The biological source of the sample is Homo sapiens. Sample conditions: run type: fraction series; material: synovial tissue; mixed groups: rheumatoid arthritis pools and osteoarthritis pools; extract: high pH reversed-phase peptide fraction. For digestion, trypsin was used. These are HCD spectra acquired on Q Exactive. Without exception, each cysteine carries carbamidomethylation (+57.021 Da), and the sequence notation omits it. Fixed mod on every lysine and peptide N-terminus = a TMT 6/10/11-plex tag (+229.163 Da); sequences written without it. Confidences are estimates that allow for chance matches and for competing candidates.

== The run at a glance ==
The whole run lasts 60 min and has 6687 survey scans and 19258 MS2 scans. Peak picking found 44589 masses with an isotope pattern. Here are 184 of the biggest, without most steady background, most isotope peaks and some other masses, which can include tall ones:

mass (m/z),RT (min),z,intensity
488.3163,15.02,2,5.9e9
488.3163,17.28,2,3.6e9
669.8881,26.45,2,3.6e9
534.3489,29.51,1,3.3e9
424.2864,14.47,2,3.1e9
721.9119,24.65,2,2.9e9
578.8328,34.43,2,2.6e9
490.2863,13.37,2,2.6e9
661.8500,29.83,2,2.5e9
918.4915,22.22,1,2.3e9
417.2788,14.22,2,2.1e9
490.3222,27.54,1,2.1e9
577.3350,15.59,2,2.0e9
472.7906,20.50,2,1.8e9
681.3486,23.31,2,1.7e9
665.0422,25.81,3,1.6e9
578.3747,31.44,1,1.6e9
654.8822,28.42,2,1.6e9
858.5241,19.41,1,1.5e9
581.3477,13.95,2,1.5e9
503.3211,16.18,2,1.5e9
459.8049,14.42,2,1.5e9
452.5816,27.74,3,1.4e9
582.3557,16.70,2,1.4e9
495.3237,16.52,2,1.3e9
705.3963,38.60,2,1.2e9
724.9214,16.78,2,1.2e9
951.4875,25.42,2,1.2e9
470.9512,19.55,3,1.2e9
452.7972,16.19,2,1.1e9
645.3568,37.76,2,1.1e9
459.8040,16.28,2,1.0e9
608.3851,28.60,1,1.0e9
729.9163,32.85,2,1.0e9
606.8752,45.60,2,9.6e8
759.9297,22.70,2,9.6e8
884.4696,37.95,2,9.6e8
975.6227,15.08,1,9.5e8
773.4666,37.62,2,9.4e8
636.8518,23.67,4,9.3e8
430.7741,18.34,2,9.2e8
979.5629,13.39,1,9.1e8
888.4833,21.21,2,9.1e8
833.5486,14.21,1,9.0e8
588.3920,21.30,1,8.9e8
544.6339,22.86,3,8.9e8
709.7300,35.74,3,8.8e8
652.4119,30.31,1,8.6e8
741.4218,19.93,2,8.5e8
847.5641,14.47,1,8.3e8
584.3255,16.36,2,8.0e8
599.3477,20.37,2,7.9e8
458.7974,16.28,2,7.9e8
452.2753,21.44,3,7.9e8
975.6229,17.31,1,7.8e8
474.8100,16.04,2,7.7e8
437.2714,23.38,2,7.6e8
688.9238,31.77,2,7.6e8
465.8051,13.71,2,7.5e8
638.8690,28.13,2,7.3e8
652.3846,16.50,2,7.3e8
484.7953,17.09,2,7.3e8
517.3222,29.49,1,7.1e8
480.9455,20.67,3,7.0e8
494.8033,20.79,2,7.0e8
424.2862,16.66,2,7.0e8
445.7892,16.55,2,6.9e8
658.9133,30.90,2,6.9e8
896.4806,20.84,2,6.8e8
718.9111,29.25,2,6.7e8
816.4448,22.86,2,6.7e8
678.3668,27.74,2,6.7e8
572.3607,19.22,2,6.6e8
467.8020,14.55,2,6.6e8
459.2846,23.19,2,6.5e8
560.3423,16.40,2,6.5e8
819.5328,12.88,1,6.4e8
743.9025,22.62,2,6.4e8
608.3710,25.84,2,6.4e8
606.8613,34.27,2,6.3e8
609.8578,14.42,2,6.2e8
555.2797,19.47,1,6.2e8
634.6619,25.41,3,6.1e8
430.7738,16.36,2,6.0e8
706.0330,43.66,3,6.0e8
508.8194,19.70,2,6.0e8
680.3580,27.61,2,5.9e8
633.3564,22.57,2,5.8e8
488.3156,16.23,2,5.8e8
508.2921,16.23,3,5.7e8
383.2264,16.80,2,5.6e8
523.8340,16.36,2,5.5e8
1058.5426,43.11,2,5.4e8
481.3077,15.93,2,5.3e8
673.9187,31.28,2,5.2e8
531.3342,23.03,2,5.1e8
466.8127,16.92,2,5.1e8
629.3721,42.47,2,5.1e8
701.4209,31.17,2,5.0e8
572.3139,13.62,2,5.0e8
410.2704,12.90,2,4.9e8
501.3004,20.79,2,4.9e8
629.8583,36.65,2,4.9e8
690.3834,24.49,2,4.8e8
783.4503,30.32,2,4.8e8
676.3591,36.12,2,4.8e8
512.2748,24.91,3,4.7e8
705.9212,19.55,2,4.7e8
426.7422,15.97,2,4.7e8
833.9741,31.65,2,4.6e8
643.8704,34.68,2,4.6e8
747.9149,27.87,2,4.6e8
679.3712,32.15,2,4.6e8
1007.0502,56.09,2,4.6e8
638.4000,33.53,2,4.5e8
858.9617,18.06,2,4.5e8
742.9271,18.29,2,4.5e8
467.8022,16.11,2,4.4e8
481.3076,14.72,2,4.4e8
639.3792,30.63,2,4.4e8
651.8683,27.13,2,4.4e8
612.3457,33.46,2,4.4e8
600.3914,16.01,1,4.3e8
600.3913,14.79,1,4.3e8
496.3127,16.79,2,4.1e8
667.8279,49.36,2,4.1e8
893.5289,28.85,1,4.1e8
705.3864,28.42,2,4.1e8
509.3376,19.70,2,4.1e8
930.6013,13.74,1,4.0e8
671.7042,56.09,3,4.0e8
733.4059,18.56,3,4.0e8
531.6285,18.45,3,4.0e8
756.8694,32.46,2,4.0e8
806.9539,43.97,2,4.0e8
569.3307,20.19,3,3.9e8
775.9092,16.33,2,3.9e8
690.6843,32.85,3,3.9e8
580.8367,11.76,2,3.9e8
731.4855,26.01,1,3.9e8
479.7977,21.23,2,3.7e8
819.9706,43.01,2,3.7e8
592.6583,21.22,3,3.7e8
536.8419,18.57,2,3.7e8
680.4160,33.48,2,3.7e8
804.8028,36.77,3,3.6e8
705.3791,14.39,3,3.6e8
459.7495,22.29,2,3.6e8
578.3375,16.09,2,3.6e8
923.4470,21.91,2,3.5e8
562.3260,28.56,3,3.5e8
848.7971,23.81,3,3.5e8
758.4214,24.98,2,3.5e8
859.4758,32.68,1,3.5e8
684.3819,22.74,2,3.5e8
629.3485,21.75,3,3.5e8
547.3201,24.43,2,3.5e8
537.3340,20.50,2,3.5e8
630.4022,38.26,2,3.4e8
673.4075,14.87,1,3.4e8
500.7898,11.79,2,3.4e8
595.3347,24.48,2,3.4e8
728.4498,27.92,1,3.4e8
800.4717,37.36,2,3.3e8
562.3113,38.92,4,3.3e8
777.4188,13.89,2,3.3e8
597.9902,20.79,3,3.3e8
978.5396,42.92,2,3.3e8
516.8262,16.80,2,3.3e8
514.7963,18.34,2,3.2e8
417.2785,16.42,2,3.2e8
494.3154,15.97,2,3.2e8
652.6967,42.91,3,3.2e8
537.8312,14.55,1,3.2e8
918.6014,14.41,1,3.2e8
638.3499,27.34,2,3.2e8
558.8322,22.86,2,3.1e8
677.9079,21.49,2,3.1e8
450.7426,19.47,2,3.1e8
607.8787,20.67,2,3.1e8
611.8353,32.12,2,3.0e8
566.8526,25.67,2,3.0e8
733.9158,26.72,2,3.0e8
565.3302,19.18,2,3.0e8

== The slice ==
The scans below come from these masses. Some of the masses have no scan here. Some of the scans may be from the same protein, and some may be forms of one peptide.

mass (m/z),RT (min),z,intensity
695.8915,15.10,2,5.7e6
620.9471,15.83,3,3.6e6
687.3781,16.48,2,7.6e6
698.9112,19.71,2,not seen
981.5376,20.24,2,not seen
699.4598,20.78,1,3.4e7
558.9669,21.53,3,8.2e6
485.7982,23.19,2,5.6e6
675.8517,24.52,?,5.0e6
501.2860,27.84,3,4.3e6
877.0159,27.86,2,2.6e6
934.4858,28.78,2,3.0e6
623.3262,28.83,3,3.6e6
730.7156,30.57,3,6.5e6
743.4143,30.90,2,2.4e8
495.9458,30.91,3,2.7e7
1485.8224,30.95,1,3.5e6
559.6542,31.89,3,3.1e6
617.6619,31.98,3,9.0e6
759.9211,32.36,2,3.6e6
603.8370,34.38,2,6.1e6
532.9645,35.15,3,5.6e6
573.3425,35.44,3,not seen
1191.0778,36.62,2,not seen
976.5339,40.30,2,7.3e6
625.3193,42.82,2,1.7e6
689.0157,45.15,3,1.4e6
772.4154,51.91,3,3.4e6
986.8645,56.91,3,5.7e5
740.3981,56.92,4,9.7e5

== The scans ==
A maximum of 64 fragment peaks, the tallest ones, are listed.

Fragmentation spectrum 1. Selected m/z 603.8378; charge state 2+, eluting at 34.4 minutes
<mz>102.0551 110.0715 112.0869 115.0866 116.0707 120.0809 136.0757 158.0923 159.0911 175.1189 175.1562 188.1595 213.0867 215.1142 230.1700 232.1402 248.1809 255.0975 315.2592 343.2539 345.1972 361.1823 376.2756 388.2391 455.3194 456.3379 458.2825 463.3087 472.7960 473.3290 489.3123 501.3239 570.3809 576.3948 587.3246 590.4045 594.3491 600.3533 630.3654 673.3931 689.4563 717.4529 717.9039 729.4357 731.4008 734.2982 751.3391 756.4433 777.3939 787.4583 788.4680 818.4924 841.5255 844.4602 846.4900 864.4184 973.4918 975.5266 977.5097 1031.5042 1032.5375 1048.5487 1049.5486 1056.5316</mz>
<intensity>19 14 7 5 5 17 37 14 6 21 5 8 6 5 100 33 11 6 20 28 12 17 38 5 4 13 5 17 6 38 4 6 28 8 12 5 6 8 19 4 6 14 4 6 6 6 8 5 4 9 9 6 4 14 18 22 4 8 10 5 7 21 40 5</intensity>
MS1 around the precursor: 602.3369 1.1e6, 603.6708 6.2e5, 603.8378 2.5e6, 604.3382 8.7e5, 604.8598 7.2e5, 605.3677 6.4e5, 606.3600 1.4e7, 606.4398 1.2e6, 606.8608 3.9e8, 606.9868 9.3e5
Ions assigned: 175.12 y1 +R | 232.14 y2 +G | 361.18 y3 +E | 751.34 y6 +NFE | 864.42 y7 +I | 343.25 b1 +I | 456.34 b2 +I | 570.38 b3 +N | 717.45 b4 +F | 846.49 b5 +E | 975.53 b6 +E | 158.09 y1-NH3 | 215.11 y2-NH3 | 315.26 a1 | 689.46 a4 | 818.49 a5 | 102.06 E immonium | 112.09 R-NH3 immonium | 120.08 F immonium | 230.17 intact tag
Suggested sequence: IINFEEGR (confidence 99%)

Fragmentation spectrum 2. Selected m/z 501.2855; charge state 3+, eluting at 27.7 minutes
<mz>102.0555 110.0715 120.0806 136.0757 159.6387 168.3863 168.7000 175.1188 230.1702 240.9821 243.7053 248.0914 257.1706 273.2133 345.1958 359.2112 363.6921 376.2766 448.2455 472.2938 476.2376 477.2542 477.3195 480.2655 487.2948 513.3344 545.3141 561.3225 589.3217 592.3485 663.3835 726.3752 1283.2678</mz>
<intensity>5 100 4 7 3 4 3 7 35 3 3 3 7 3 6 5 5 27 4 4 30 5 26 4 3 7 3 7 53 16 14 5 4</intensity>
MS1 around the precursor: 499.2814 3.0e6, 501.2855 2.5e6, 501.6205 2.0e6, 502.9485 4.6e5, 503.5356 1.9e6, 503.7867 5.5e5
Ions assigned: 376.28 y1 +K | 477.32 y2 +T | 592.35 y3 +D | 663.38 y4 +A | 345.20 b1 +D | 476.24 b2 +M | 589.32 b3 +I | 726.38 b4 +H | 363.69 b4^2 | 448.25 a2 | 561.32 a3 | 110.07 H immonium | 230.17 intact tag
Suggested sequence: DMIHIADTK (confidence 99%)

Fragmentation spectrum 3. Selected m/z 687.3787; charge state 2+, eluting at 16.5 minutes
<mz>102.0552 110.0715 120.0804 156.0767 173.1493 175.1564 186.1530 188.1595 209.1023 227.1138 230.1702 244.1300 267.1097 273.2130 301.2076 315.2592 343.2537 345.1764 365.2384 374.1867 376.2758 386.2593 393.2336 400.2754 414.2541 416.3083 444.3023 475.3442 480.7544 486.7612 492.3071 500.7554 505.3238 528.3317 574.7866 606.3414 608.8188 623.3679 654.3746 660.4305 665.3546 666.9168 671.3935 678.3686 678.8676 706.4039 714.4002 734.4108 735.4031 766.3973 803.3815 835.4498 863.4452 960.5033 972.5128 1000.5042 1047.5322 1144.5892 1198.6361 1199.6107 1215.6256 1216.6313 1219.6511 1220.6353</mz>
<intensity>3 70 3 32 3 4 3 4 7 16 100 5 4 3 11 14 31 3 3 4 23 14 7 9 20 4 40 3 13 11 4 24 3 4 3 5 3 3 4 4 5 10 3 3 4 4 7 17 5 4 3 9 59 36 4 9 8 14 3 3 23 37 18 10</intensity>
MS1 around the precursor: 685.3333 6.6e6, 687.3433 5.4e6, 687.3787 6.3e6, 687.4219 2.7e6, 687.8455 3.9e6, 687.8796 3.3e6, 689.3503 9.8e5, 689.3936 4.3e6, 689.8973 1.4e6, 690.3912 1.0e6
Ions assigned: 376.28 y1 +K | 505.32 y2 +E | 665.35 y3 +C | 766.40 y4 +T | 863.45 y5 +P | 960.50 y6 +P | 480.75 y6^2 | 1047.53 y7 +S | 414.25 b2 +PS | 386.26 a2 | 678.37 p-H2O^2 | 678.87 p-NH3^2 | 102.06 E immonium | 230.17 intact tag
Suggested sequence: PSPPTCEK (confidence 99%)

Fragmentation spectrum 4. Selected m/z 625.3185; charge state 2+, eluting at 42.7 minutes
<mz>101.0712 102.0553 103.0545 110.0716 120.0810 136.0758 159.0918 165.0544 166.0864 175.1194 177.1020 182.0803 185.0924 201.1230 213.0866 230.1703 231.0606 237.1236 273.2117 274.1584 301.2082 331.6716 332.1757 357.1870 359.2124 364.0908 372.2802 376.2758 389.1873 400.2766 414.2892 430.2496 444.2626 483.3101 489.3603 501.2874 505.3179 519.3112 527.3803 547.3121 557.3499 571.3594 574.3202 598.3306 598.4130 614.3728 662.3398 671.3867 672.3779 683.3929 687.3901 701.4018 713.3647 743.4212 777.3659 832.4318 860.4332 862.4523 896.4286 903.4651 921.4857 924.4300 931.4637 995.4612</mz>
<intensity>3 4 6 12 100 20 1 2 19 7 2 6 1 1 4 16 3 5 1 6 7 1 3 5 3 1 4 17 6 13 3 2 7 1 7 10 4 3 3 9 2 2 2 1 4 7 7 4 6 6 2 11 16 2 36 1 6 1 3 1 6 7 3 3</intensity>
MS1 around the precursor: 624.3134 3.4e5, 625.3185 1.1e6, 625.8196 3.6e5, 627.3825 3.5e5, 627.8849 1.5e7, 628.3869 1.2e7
Ions assigned: 182.08 y1 +Y | 359.21 b1 +E | 430.25 b2 +A | 501.29 b3 +A | 614.37 b4 +L | 701.40 b5 +S | 921.49 b7 +YG | 683.39 b5-H2O | 102.06 E immonium | 120.08 F immonium | 136.08 Y immonium | 230.17 intact tag
Suggested sequence: EAALSYGFY (confidence 85%) or other (confidence 15%)

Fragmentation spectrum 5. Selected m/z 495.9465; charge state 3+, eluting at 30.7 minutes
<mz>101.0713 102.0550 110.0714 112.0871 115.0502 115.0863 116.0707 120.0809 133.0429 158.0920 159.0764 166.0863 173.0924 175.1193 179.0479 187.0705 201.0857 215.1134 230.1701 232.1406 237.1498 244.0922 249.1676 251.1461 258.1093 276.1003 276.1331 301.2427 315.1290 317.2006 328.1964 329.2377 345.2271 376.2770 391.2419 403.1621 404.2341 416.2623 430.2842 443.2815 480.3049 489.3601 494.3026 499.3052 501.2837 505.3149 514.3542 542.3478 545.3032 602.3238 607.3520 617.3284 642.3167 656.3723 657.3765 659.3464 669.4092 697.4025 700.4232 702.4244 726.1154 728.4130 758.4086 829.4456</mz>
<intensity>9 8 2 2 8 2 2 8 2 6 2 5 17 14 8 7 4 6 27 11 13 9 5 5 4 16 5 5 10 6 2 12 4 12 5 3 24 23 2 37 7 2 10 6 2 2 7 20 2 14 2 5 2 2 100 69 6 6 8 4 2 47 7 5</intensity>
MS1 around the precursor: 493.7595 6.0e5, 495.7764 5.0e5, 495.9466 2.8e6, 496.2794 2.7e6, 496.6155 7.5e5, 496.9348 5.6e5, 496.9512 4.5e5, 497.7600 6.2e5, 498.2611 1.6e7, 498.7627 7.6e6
Ions assigned: 175.12 y1 +R | 232.14 y2 +G | 345.23 y3 +L | 416.26 y4 +A | 545.30 y5 +E | 602.32 y6 +G | 659.35 y7 +G | 758.41 y8 +V | 829.45 y9 +A | 329.24 b1 +V | 443.28 b2 +N | 542.35 b3 +V | 657.38 b4 +D | 728.41 b5 +A | 158.09 y1-NH3 | 215.11 y2-NH3 | 328.20 y3-NH3 | 642.32 y7-NH3 | 301.24 a1 | 514.35 a3 | 700.42 a5 | 115.05 int GG | 159.08 int DA-CO | 173.09 int EA-CO | 187.07 int DA | 201.09 int EA | 244.09 int GGE | 258.11 int GEA | 315.13 int GGEA | 102.06 E immonium | 112.09 R-NH3 immonium | 230.17 intact tag
Suggested sequence: VNVDAVGGEALGR (confidence 99%)

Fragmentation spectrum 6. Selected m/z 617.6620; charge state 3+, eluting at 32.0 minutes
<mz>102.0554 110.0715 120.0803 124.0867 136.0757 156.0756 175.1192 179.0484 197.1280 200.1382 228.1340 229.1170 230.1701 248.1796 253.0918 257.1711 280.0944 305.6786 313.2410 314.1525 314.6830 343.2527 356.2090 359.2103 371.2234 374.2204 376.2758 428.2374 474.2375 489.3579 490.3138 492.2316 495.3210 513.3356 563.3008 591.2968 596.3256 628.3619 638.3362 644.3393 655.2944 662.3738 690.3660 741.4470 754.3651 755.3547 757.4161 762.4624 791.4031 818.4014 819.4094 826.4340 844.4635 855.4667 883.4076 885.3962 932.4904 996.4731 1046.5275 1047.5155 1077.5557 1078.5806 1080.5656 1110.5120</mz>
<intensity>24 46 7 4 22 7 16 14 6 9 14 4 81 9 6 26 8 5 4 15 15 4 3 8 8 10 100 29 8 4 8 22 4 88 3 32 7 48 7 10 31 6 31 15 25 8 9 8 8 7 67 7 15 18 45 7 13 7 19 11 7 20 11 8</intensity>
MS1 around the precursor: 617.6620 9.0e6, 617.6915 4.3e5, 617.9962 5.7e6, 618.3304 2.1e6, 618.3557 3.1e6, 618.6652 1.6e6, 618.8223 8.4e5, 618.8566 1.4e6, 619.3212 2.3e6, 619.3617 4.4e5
Ions assigned: 376.28 y1 +K | 513.34 y2 +H | 257.17 y2^2 | 628.36 y3 +D | 314.68 y3^2 | 741.45 y4 +I | 371.22 y4^2 | 492.23 b2 +M[Oxidation]D | 655.29 b3 +Y | 754.37 b4 +V | 883.41 b5 +E | 495.32 y2-H2O | 305.68 y3-H2O^2 | 428.24 b2-CH4SO | 591.30 b3-CH4SO | 690.37 b4-CH4SO | 819.41 b5-CH4SO | 932.49 b6-CH4SO | 596.33 p-CH4SO^3 | 200.14 int IN-CO | 228.13 int IN | 229.12 int VE | 253.09 int DH | 102.06 E immonium | 110.07 H immonium | 136.08 Y immonium | 230.17 intact tag
Suggested sequence: M[Oxidation]DYVEINIDHK (confidence 99%)

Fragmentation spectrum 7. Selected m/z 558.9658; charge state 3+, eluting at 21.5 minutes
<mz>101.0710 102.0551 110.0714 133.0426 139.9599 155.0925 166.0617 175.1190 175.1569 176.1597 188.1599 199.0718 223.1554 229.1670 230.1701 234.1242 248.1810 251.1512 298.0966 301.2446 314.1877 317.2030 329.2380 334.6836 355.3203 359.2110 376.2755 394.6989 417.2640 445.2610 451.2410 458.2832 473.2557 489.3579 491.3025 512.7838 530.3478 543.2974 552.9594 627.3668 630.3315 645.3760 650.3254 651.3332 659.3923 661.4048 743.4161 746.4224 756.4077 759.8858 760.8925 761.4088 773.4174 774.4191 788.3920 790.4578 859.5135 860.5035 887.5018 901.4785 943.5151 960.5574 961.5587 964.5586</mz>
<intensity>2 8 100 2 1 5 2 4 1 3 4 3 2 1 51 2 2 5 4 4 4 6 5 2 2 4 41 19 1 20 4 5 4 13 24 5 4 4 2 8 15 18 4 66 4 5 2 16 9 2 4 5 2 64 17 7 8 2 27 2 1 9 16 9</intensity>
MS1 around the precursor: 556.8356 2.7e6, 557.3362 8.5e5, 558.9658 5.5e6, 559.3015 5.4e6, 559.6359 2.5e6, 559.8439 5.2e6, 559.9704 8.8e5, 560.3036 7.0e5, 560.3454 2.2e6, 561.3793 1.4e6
Ions assigned: 376.28 y1 +K | 491.30 y2 +D | 651.33 y3 +C | 788.39 y4 +H | 394.70 y4^2 | 901.48 y5 +L | 451.24 y5^2 | 317.20 b1 +S | 445.26 b2 +Q | 645.38 b4 +LS | 774.42 b5 +E | 887.50 b6 +L | 512.78 b7^2 +H | 627.37 b4-H2O | 756.41 b5-H2O | 417.26 a2 | 530.35 a3 | 746.42 a5 | 859.51 a6 | 552.96 p-H2O^3 | 223.16 int LH-CO | 251.15 int LH | 298.10 int HC | 101.07 Q immonium | 102.06 E immonium | 110.07 H immonium | 133.04 C(cam) immonium | 230.17 intact tag
Suggested sequence: SQLSELHCDK (confidence 99%)

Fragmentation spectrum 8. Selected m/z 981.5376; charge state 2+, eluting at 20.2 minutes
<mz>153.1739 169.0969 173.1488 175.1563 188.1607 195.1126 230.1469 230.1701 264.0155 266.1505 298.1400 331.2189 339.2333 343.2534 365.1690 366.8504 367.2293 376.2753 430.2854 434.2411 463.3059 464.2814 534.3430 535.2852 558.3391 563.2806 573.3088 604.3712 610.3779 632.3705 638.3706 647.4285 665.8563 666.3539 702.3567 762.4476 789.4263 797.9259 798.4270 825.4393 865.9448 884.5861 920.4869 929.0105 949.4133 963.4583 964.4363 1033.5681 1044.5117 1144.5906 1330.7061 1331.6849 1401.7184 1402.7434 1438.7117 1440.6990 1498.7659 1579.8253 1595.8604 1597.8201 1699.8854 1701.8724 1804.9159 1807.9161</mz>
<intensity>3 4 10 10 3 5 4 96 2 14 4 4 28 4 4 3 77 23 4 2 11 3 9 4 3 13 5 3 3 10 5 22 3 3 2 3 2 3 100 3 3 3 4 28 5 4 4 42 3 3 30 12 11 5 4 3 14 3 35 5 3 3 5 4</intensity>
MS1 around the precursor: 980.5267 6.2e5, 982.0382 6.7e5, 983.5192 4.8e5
Ions assigned: 376.28 y1 +K | 463.31 y2 +S | 534.34 y3 +A | 647.43 y4 +L | 762.45 y5 +D | 1033.57 y8 +PSS | 1330.71 y11 +PAE | 665.86 y11^2 | 1595.86 y14 +PPA | 798.43 y14^2 | 367.23 b1 +H | 464.28 b2 +P | 632.37 b4 +PA | 1144.59 y9-H2O | 789.43 y14-H2O^2 | 339.23 a1 | 169.10 int PA | 195.11 int PP | 266.15 int PPA | 298.14 int PAE | 434.24 int PPAPA | 563.28 int PPAPAE | 230.17 intact tag | 666.35 y11^2 isotope
Suggested sequence: HPPAPAEPSSDLASK (confidence 99%)

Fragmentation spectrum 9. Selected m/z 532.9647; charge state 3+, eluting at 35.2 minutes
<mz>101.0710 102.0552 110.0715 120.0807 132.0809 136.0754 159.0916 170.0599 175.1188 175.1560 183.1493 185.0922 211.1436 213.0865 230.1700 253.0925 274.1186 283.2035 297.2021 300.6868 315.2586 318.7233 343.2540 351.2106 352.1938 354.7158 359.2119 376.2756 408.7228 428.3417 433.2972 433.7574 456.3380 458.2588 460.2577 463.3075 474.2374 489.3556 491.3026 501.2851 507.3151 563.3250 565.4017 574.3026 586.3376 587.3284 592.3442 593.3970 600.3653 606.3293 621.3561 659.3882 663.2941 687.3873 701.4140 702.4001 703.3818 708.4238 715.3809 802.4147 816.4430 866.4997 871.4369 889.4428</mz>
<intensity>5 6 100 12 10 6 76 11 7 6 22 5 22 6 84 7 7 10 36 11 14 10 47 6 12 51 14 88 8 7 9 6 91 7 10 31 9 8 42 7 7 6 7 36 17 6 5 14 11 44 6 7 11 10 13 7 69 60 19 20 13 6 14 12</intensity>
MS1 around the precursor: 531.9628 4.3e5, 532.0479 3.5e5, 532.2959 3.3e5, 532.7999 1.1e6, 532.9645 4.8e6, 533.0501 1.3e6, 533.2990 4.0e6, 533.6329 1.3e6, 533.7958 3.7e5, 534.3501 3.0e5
Ions assigned: 376.28 y1 +K | 491.30 y2 +D | 606.33 y3 +D | 703.38 y4 +P | 352.19 y4^2 | 343.25 b1 +I | 456.34 b2 +L | 593.40 b3 +H | 297.20 b3^2 | 708.42 b4 +D | 354.72 b4^2 | 315.26 a1 | 428.34 a2 | 565.40 a3 | 185.09 int PD-CO | 213.09 int PD | 253.09 int HD | 110.07 H immonium | 159.09 W immonium | 230.17 intact tag
Suggested sequence: ILHDWPDDK (confidence 99%)
Likely co-fragmented peptide: ETNLDSLPLVDTHSK (4+, m/z 532.55): 460.26 b2 | 463.31 y2 | 574.30 b3 | 600.37 y3 | 687.39 b4 | 701.41 y4 | 802.41 b5 | 816.44 y5 | 889.44 b6

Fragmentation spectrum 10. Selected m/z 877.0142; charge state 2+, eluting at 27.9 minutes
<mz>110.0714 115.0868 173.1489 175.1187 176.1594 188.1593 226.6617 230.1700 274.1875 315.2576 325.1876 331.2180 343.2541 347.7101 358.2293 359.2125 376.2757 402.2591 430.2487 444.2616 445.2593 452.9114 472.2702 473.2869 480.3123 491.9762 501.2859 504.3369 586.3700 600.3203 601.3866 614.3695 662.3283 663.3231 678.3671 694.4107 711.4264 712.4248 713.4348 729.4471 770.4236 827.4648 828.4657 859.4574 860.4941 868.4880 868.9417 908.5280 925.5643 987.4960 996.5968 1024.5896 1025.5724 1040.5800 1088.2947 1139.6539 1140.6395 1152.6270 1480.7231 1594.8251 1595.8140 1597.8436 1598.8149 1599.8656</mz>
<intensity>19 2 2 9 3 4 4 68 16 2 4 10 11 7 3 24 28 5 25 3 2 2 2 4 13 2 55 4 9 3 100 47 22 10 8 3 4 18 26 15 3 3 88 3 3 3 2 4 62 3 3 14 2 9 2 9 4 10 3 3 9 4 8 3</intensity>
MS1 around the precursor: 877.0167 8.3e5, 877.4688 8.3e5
Ions assigned: 376.28 y1 +K | 504.34 y2 +Q | 601.39 y3 +P | 729.45 y4 +Q | 925.56 y6 +PV | 1040.58 y7 +D | 1139.65 y8 +V | 359.21 b1 +E | 430.25 b2 +A | 501.29 b3 +A | 614.37 b4 +I | 713.43 b5 +V | 828.47 b6 +D | 1024.59 b8 +PV | 1152.63 b9 +Q | 712.42 y4-NH3 | 908.53 y6-NH3 | 331.22 a1 | 402.26 a2 | 473.29 a3 | 996.60 a8 | 325.19 int PVQ | 230.17 intact tag
Suggested sequence: EAAIVDPVQPQK (confidence 99%)

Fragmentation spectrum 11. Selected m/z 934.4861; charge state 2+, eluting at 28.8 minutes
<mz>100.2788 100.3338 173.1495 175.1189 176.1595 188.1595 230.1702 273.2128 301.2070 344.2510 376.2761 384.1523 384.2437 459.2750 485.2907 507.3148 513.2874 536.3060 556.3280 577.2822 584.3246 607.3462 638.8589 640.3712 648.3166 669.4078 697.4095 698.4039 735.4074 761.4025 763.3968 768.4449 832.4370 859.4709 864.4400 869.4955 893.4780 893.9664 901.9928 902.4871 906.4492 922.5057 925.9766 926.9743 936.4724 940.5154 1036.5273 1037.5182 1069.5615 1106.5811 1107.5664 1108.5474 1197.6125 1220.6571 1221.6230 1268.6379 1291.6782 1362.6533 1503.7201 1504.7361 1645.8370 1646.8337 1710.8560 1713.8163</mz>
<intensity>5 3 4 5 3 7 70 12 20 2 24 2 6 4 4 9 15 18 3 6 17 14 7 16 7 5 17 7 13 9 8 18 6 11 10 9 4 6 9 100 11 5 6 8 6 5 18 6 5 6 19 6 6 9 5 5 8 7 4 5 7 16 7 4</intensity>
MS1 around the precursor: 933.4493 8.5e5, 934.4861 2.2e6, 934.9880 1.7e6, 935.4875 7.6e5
Ions assigned: 376.28 y1 +K | 536.31 y2 +C | 607.35 y3 +A | 735.41 y4 +Q | 864.44 y5 +E | 1036.53 y7 +TA | 1107.57 y8 +A | 1220.66 y9 +L | 1291.68 y10 +A | 301.21 b1 +A | 577.28 b3 +M[Oxidation]E | 648.32 b4 +A | 761.40 b5 +L | 832.44 b6 +A | 384.24 b2-CH4SO | 513.29 b3-CH4SO | 584.32 b4-CH4SO | 697.41 b5-CH4SO | 768.44 b6-CH4SO | 869.50 b7-CH4SO | 273.21 a1 | 902.49 p-CH4SO^2 | 925.98 p-NH3^2 | 230.17 intact tag
Suggested sequence: AM[Oxidation]EALATAEQACK (confidence 99%)

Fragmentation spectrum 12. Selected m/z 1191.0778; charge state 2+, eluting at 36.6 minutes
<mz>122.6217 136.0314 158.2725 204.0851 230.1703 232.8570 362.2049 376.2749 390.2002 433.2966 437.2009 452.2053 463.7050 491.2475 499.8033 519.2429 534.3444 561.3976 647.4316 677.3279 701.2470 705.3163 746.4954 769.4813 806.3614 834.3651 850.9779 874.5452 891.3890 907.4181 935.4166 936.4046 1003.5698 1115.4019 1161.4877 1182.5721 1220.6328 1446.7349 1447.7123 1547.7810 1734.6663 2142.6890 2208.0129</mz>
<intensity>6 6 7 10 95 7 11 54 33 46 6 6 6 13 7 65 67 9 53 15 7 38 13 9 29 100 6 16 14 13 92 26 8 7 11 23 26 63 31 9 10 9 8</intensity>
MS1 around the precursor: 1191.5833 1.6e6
Ions assigned: 376.27 y1 +K | 433.30 y2 +G | 534.34 y3 +T | 647.43 y4 +L | 746.50 y5 +V | 874.55 y6 +Q | 1220.63 y9 +GCE | 1446.73 y11 +PE | 1547.78 y12 +T | 390.20 b1 +C | 519.24 b2 +E | 705.32 b3 +W | 834.37 b4 +E | 935.42 b5 +T | 1161.49 b7 +PE | 362.20 a1 | 491.25 a2 | 677.33 a3 | 907.42 a5 | 1182.57 p-NH3^2 | 230.17 intact tag
Suggested sequence: CEWETPEGCEQVLTGK (confidence 99%)

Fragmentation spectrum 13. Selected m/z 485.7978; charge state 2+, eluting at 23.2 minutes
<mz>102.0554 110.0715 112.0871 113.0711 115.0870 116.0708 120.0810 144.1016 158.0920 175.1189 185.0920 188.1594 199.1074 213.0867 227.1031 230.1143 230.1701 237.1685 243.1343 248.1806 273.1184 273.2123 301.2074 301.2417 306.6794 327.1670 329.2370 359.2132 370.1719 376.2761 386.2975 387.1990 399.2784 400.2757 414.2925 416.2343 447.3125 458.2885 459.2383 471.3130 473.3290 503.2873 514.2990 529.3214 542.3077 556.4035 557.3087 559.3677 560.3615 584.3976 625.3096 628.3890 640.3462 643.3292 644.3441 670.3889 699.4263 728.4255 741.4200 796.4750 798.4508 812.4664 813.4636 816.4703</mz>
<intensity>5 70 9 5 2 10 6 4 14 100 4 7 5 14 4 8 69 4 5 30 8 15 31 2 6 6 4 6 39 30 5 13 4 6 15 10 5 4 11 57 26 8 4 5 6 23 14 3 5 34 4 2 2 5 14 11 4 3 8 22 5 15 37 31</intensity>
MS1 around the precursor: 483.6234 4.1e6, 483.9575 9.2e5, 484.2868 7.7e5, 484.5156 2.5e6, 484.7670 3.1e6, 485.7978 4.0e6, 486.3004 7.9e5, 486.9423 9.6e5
Ions assigned: 175.12 y1 +R | 387.20 y3 +DP | 557.31 y5 +GL | 670.39 y6 +L | 301.21 b1 +A | 414.29 b2 +L | 471.31 b3 +G | 584.40 b4 +L | 699.43 b5 +D | 796.48 b6 +P | 158.09 y1-NH3 | 370.17 y3-NH3 | 273.21 a1 | 386.30 a2 | 556.40 a4 | 112.09 R-NH3 immonium | 230.17 intact tag
Suggested sequence: ALGLDPR (confidence 90%)

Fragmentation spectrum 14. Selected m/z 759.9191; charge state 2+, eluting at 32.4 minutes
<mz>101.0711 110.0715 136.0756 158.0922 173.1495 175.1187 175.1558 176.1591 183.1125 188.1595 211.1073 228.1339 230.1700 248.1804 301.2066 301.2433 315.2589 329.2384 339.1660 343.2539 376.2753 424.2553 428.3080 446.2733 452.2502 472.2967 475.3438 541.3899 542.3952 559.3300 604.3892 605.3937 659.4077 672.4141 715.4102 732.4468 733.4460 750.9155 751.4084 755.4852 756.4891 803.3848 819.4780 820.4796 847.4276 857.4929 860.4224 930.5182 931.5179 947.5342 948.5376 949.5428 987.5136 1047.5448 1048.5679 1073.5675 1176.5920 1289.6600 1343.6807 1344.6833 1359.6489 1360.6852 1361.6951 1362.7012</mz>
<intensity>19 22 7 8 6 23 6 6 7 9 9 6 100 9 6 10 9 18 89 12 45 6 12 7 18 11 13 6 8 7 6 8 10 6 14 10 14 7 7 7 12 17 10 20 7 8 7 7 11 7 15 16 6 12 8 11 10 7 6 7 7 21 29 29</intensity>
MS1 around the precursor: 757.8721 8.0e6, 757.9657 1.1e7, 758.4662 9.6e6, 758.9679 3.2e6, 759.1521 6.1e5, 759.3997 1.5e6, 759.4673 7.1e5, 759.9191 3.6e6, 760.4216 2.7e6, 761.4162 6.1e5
Ions assigned: 175.12 y1 +R | 446.27 y4 +LAS | 847.43 y8 | 1047.54 y10 +SL | 1176.59 y11 +E | 343.25 b1 +L | 472.30 b2 +E | 559.33 b3 +S | 672.41 b4 +L | 857.49 b6 +GQ | 1073.57 b8 +SE | 158.09 y1-NH3 | 315.26 a1 | 750.92 p-H2O^2 | 751.41 p-NH3^2 | 101.07 Q immonium | 230.17 intact tag
Suggested sequence: LESLGQSELASR (confidence 99%)

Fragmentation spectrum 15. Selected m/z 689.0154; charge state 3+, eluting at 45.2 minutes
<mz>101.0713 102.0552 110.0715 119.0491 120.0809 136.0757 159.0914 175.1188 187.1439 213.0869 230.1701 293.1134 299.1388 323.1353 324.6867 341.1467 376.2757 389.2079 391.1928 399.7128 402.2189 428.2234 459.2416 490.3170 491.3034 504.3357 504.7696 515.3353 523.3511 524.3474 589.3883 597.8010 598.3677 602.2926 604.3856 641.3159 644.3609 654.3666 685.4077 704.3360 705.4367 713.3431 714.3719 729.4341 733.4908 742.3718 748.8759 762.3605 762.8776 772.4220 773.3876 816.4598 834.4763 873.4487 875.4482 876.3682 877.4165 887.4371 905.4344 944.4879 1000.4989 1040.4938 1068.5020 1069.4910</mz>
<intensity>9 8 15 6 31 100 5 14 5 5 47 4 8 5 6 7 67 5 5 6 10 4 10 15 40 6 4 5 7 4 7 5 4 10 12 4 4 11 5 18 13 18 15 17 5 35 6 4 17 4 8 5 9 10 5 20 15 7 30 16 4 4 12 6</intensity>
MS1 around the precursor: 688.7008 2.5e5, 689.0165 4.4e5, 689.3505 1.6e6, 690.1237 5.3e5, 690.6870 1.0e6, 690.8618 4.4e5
Ions assigned: 376.28 y1 +K | 491.30 y2 +D | 604.39 y3 +I | 705.44 y4 +T | 834.48 y5 +E | 402.22 b2 +GD | 459.24 b3 +G | 742.37 b5 +PW | 905.43 b6 +Y | 1068.50 b7 +Y | 816.46 y5-H2O | 293.11 int YE | 102.06 E immonium | 136.08 Y immonium | 159.09 W immonium | 230.17 intact tag
Suggested sequence: GDGPWYYYETIDK (confidence 99%)

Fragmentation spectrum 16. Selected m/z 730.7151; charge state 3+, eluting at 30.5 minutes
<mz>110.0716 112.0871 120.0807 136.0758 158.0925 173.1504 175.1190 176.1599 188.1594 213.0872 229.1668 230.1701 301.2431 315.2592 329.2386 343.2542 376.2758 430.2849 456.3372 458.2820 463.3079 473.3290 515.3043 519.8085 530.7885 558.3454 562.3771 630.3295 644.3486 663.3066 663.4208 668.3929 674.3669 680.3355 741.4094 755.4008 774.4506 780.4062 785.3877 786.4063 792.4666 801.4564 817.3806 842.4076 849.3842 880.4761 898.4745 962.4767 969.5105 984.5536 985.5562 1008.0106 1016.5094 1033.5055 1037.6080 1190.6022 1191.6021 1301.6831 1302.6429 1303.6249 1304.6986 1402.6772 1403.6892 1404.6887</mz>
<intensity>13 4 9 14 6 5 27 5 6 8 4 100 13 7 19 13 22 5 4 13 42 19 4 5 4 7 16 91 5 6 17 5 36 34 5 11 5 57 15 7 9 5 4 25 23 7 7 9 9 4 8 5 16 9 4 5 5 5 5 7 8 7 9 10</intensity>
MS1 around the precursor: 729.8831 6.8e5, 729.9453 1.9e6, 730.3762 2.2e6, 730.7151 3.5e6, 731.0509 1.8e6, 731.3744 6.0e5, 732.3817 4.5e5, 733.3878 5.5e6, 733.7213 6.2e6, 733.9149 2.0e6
Ions assigned: 175.12 y1 +R | 680.34 y6 | 674.37 y9^2 +FYK | 780.41 y11^2 +PD | 329.24 b1 +V | 458.28 b2 +E | 515.30 b3 +G | 630.33 b4 +D | 842.41 b6 +PD | 755.40 b9^2 +FYK | 1008.01 b14^2 | 158.09 y1-NH3 | 663.31 y6-NH3 | 301.24 a1 | 430.28 a2 | 213.09 int DP | 668.39 int FYK | 880.48 int PDFYK | 112.09 R-NH3 immonium | 120.08 F immonium | 136.08 Y immonium | 230.17 intact tag
Suggested sequence: VEGDPDFYKPGTSYR isolated at M+1 (confidence 99%)

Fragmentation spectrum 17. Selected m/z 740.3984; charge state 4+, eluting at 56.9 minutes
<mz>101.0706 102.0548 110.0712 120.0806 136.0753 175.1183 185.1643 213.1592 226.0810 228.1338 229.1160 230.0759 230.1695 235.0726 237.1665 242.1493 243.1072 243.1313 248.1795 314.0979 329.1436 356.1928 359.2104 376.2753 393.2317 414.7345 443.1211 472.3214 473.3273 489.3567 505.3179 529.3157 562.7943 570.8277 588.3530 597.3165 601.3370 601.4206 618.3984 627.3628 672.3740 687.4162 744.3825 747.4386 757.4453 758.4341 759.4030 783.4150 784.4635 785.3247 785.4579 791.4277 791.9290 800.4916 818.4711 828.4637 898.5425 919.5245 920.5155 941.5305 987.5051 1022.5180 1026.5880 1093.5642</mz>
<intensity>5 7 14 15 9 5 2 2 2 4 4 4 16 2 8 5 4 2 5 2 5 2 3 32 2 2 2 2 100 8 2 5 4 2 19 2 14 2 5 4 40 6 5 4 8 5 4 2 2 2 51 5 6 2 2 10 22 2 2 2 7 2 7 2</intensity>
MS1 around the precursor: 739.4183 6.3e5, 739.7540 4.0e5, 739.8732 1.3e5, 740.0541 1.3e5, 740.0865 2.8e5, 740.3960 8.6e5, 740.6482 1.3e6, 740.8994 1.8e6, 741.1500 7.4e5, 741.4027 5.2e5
Ions assigned: 376.28 y1 +K | 473.33 y2 +P | 237.17 y2^2 | 588.35 y3 +D | 687.42 y4 +V | 359.21 b1 +E | 601.34 b3 +LE | 672.37 b4 +A | 785.46 b5 +L | 898.54 b6 +I | 1026.59 b7 +Q | 185.16 int LV-CO | 213.16 int LV | 228.13 int NL | 229.12 int LD | 230.08 int DN | 235.07 int SM[Oxidation] | 242.15 int IQ | 243.11 int QN | 243.13 int LE | 329.14 int DNV | 356.19 int IQN | 101.07 Q immonium | 102.05 E immonium | 230.17 intact tag
Suggested sequence: ELEALIQNLDNVVEDSM[Oxidation]LVDPK (confidence 90%)

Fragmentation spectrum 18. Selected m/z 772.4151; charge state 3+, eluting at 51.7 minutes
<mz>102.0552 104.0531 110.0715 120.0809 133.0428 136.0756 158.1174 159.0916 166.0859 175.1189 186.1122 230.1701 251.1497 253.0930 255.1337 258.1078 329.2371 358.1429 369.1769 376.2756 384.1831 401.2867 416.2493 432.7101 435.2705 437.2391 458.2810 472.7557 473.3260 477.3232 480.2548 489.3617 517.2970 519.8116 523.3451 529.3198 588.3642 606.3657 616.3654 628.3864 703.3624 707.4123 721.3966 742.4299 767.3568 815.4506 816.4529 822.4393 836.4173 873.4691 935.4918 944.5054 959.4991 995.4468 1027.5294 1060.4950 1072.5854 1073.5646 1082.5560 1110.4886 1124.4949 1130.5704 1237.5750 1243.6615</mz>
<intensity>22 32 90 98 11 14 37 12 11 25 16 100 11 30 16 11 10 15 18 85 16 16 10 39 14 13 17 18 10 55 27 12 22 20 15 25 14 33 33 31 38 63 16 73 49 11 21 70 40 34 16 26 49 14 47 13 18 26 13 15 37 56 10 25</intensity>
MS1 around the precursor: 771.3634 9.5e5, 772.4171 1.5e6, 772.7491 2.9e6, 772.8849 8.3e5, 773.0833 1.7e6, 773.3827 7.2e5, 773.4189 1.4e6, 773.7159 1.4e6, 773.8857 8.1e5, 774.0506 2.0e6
Ions assigned: 376.28 y1 +K | 477.32 y2 +T | 606.37 y3 +E | 707.41 y4 +T | 822.44 y5 +D | 959.50 y6 +H | 480.25 y6^2 | 1072.59 y7 +I | 329.24 b1 +V | 458.28 b2 +E | 529.32 b3 +A | 628.39 b4 +V | 742.43 b5 +N | 873.47 b6 +M | 944.51 b7 +A | 1130.57 b9 +EG | 1243.66 b10 +I | 251.15 int IH | 253.09 int HD | 258.11 int AEG | 102.06 E immonium | 104.05 M immonium | 110.07 H immonium | 230.17 intact tag
Suggested sequence: VEAVNMAEGIIHDTETK (confidence 99%)

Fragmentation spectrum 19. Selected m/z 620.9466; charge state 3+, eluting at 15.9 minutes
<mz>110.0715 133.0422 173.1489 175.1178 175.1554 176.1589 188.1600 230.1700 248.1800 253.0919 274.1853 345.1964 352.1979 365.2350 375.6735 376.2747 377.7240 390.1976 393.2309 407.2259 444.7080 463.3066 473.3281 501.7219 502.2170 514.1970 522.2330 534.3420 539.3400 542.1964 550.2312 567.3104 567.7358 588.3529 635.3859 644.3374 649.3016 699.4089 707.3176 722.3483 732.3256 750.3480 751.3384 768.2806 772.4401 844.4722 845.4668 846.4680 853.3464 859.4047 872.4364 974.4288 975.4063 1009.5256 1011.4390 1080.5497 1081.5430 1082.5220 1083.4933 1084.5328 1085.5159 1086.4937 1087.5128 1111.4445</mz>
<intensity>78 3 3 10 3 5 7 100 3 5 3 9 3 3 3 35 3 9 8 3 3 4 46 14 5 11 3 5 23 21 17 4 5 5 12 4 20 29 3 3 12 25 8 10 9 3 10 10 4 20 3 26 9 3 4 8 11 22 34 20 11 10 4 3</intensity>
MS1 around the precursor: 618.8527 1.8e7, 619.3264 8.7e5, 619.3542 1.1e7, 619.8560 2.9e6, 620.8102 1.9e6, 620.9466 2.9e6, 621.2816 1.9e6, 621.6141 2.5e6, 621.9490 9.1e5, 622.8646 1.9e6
Ions assigned: 376.27 y1 +K | 539.34 y2 +Y | 859.40 y4 +CC | 974.43 y5 +D | 390.20 b1 +C | 550.23 b2 +C | 649.30 b3 +V | 750.35 b4 +T | 501.72 b6^2 +HD | 522.23 a2 | 110.07 H immonium | 133.04 C(cam) immonium | 230.17 intact tag
Suggested sequence: CCVTHDCCYK (confidence 99%)

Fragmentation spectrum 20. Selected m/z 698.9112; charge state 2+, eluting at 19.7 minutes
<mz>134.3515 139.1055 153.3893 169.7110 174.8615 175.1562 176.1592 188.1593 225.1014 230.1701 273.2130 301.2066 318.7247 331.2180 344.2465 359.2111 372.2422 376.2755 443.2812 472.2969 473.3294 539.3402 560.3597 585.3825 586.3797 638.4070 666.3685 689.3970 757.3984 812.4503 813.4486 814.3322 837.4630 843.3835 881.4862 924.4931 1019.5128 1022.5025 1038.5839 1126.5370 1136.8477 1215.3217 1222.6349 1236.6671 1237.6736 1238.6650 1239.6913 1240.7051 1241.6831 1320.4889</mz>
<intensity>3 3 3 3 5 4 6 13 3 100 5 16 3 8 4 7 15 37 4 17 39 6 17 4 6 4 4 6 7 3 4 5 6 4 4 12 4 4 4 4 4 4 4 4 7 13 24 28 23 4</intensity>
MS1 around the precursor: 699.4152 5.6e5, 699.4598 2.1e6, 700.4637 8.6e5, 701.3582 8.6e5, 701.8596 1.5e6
Ions assigned: 376.28 y1 +K | 473.33 y2 +P | 560.36 y3 +S | 812.45 y5 +DH | 359.21 b1 +E | 472.30 b2 +L | 585.38 b3 +I | 837.46 b5 +DH | 924.49 b6 +S | 331.22 a1 | 230.17 intact tag
Suggested sequence: ELIDHSPK (confidence 99%)

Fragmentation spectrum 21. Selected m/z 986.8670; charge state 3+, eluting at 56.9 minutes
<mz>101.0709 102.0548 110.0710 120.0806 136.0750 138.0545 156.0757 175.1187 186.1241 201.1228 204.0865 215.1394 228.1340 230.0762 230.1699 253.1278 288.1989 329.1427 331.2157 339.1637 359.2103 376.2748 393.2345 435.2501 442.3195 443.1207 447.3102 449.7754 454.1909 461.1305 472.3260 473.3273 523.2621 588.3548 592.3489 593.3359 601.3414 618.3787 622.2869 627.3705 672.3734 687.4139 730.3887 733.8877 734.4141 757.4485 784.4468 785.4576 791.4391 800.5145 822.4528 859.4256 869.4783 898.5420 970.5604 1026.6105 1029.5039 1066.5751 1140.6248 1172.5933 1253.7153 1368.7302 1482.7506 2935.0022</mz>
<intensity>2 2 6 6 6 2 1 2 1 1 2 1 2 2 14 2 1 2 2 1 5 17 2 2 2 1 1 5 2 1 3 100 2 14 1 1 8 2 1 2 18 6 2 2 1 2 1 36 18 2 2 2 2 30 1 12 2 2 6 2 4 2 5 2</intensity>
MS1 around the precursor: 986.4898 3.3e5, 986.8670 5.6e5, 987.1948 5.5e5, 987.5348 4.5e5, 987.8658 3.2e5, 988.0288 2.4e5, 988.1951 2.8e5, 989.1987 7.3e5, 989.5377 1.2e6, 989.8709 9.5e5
The same neutral mass as scan 17, at another charge and at about the same time. The peaks in common include that scan's b4, b5, b6, b7, y1, y2, y3 and y4.
Ions assigned: 376.27 y1 +K | 473.33 y2 +P | 588.35 y3 +D | 687.41 y4 +V | 800.51 y5 +L | 359.21 b1 +E | 601.34 b3 +LE | 672.37 b4 +A | 785.46 b5 +L | 898.54 b6 +I | 1026.61 b7 +Q | 1140.62 b8 +N | 1253.72 b9 +L | 1368.73 b10 +D | 730.39 y11-NH3^2 | 331.22 a1 | 228.13 int NL | 230.08 int DN | 329.14 int DNV | 101.07 Q immonium | 102.05 E immonium | 230.17 intact tag
Suggested sequence: ELEALIQNLDNVVEDSM[Oxidation]LVDPK (confidence 99%)

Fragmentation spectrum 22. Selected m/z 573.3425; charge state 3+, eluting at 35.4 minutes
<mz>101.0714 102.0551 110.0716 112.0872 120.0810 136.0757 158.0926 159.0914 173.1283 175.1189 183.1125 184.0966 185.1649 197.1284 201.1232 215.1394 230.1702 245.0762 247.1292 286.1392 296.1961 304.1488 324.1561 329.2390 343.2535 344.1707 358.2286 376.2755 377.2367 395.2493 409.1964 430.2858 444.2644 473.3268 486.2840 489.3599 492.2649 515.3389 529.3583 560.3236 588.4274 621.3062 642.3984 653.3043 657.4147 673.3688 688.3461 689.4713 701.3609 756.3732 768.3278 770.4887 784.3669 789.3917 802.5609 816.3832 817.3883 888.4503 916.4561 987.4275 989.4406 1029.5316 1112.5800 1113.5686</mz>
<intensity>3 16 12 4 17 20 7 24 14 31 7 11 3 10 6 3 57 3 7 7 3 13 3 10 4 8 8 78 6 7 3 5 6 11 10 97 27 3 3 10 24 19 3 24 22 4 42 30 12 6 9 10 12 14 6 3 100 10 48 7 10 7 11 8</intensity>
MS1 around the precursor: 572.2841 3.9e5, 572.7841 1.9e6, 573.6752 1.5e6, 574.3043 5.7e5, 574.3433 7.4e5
Ions assigned: 376.28 y1 +K | 489.36 y2 +I | 588.43 y3 +V | 689.47 y4 +T | 802.56 y5 +L | 358.23 b1 +Q | 486.28 b2 +Q | 688.35 b4 +SD | 817.39 b5 +E | 916.46 b6 +V | 1029.53 b7 +L | 1112.58 b8-H2O | 1113.57 b8-NH3 | 789.39 a5 | 173.13 int TV-CO | 183.11 int TV-H2O | 197.13 int LT-H2O | 201.12 int TV | 215.14 int LT | 245.08 int DE | 101.07 Q immonium | 102.06 E immonium | 230.17 intact tag
Suggested sequence: QQSDEVLTVIK (confidence 99%)

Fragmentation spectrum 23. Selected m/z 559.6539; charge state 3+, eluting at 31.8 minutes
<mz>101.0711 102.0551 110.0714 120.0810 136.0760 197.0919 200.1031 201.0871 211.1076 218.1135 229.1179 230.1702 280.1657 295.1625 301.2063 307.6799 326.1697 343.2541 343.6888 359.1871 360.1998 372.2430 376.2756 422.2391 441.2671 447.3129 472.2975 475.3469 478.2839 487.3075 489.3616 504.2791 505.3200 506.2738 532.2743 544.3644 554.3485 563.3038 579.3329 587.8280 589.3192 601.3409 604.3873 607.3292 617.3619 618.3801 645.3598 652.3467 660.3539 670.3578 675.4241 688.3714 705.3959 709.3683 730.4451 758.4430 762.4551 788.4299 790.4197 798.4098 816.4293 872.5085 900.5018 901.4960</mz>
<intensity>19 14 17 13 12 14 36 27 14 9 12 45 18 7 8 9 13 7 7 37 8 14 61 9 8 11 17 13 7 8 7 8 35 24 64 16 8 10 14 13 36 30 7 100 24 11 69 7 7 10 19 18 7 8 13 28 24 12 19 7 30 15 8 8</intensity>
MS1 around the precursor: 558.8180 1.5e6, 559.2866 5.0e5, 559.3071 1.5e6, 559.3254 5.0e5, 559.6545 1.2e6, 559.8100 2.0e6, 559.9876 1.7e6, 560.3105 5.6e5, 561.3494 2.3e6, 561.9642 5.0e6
Ions assigned: 376.28 y1 +K | 505.32 y2 +E | 675.42 y4 +GL | 762.46 y5 +S | 472.30 b2 +EL | 601.34 b3 +E | 688.37 b4 +S | 816.43 b5 +Q | 487.31 y2-H2O | 670.36 b4-H2O | 788.43 a5 | 101.07 Q immonium | 102.06 E immonium | 230.17 intact tag
Suggested sequence: ELESQVSGLEK (confidence 99%)

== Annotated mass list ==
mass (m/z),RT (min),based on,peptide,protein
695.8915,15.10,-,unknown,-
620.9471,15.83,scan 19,CCVTHDCCYK,PLA2G2A
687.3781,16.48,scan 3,PSPPTCEK,C4BPA
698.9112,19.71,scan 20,ELIDHSPK,NDUFB5
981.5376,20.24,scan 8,HPPAPAEPSSDLASK,RRBP1
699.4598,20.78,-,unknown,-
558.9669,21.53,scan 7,SQLSELHCDK,HBD (or a close relative)
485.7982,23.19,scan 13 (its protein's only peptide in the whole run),ALGLDPR,TFAP2E (rests on one peptide)
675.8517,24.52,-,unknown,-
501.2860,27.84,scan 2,DMIHIADTK,EIF3L
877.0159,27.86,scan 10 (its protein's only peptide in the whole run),EAAIVDPVQPQK,HAGH (rests on one peptide)
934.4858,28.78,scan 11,AM[Oxidation]EALATAEQACK,RRBP1
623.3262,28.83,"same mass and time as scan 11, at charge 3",AM[Oxidation]EALATAEQACK,RRBP1
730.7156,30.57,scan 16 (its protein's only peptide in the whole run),VEGDPDFYKPGTSYR isolated at M+1,SPON1 (rests on one peptide)
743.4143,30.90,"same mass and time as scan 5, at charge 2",VNVDAVGGEALGR,HBD (or a close relative)
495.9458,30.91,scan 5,VNVDAVGGEALGR,HBD (or a close relative)
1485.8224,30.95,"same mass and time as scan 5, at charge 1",VNVDAVGGEALGR,HBD (or a close relative)
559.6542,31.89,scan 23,ELESQVSGLEK,RRBP1
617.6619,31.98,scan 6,M[Oxidation]DYVEINIDHK,HDLBP
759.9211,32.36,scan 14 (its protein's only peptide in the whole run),LESLGQSELASR,SPG21 (rests on one peptide)
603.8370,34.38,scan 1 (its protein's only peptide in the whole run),IINFEEGR,TIGAR (rests on one peptide)
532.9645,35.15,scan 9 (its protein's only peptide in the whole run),ILHDWPDDK,ASMTL (rests on one peptide)
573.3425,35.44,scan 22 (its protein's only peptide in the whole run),QQSDEVLTVIK,SPON1 (rests on one peptide)
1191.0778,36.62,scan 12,CEWETPEGCEQVLTGK,C4BPA
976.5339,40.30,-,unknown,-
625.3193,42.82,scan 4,EAALSYGFY,PLA2G2A
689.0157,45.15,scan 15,GDGPWYYYETIDK,NDUFB5
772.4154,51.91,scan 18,VEAVNMAEGIIHDTETK,HSPA9
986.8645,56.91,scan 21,ELEALIQNLDNVVEDSM[Oxidation]LVDPK,HDLBP
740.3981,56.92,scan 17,ELEALIQNLDNVVEDSM[Oxidation]LVDPK,HDLBP

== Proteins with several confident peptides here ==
- Scans 3 and 12: 2 peptides of C4b-binding protein alpha chain (C4BPA, P04003). These scans cover residues 229-236 and 538-553 of its 597 residues.
- Scans 4 and 19: 2 peptides of Phospholipase A2, membrane associated (PLA2G2A, P14555). These scans cover residues 36-44 and 63-72 of its 144 residues.
- Scans 5 and 7: 2 peptides of Hemoglobin subunit delta (HBD, P02042). These scans cover residues 19-31 and 87-96 of its 147 residues.
- Scans 6, 17 and 21: 2 peptides of Vigilin (HDLBP, Q00341). These scans cover residues 435-445 and 789-810 of its 1268 residues.
- Scans 8, 11 and 23: 3 peptides of Ribosome-binding protein 1 (RRBP1, Q9P2E9). These scans cover residues 991-1001, 1027-1039 and 1099-1113 of its 1410 residues.
- Scans 15 and 20: 2 peptides of NADH dehydrogenase [ubiquinone] 1 beta subcomplex subunit 5, mitochondrial (NDUFB5, O43674). These scans cover residues 164-184 of its 189 residues.
- Scans 16 and 22: 2 peptides of Spondin-1 (SPON1, Q9HCB6). These scans cover residues 65-79 and 274-284 of its 807 residues.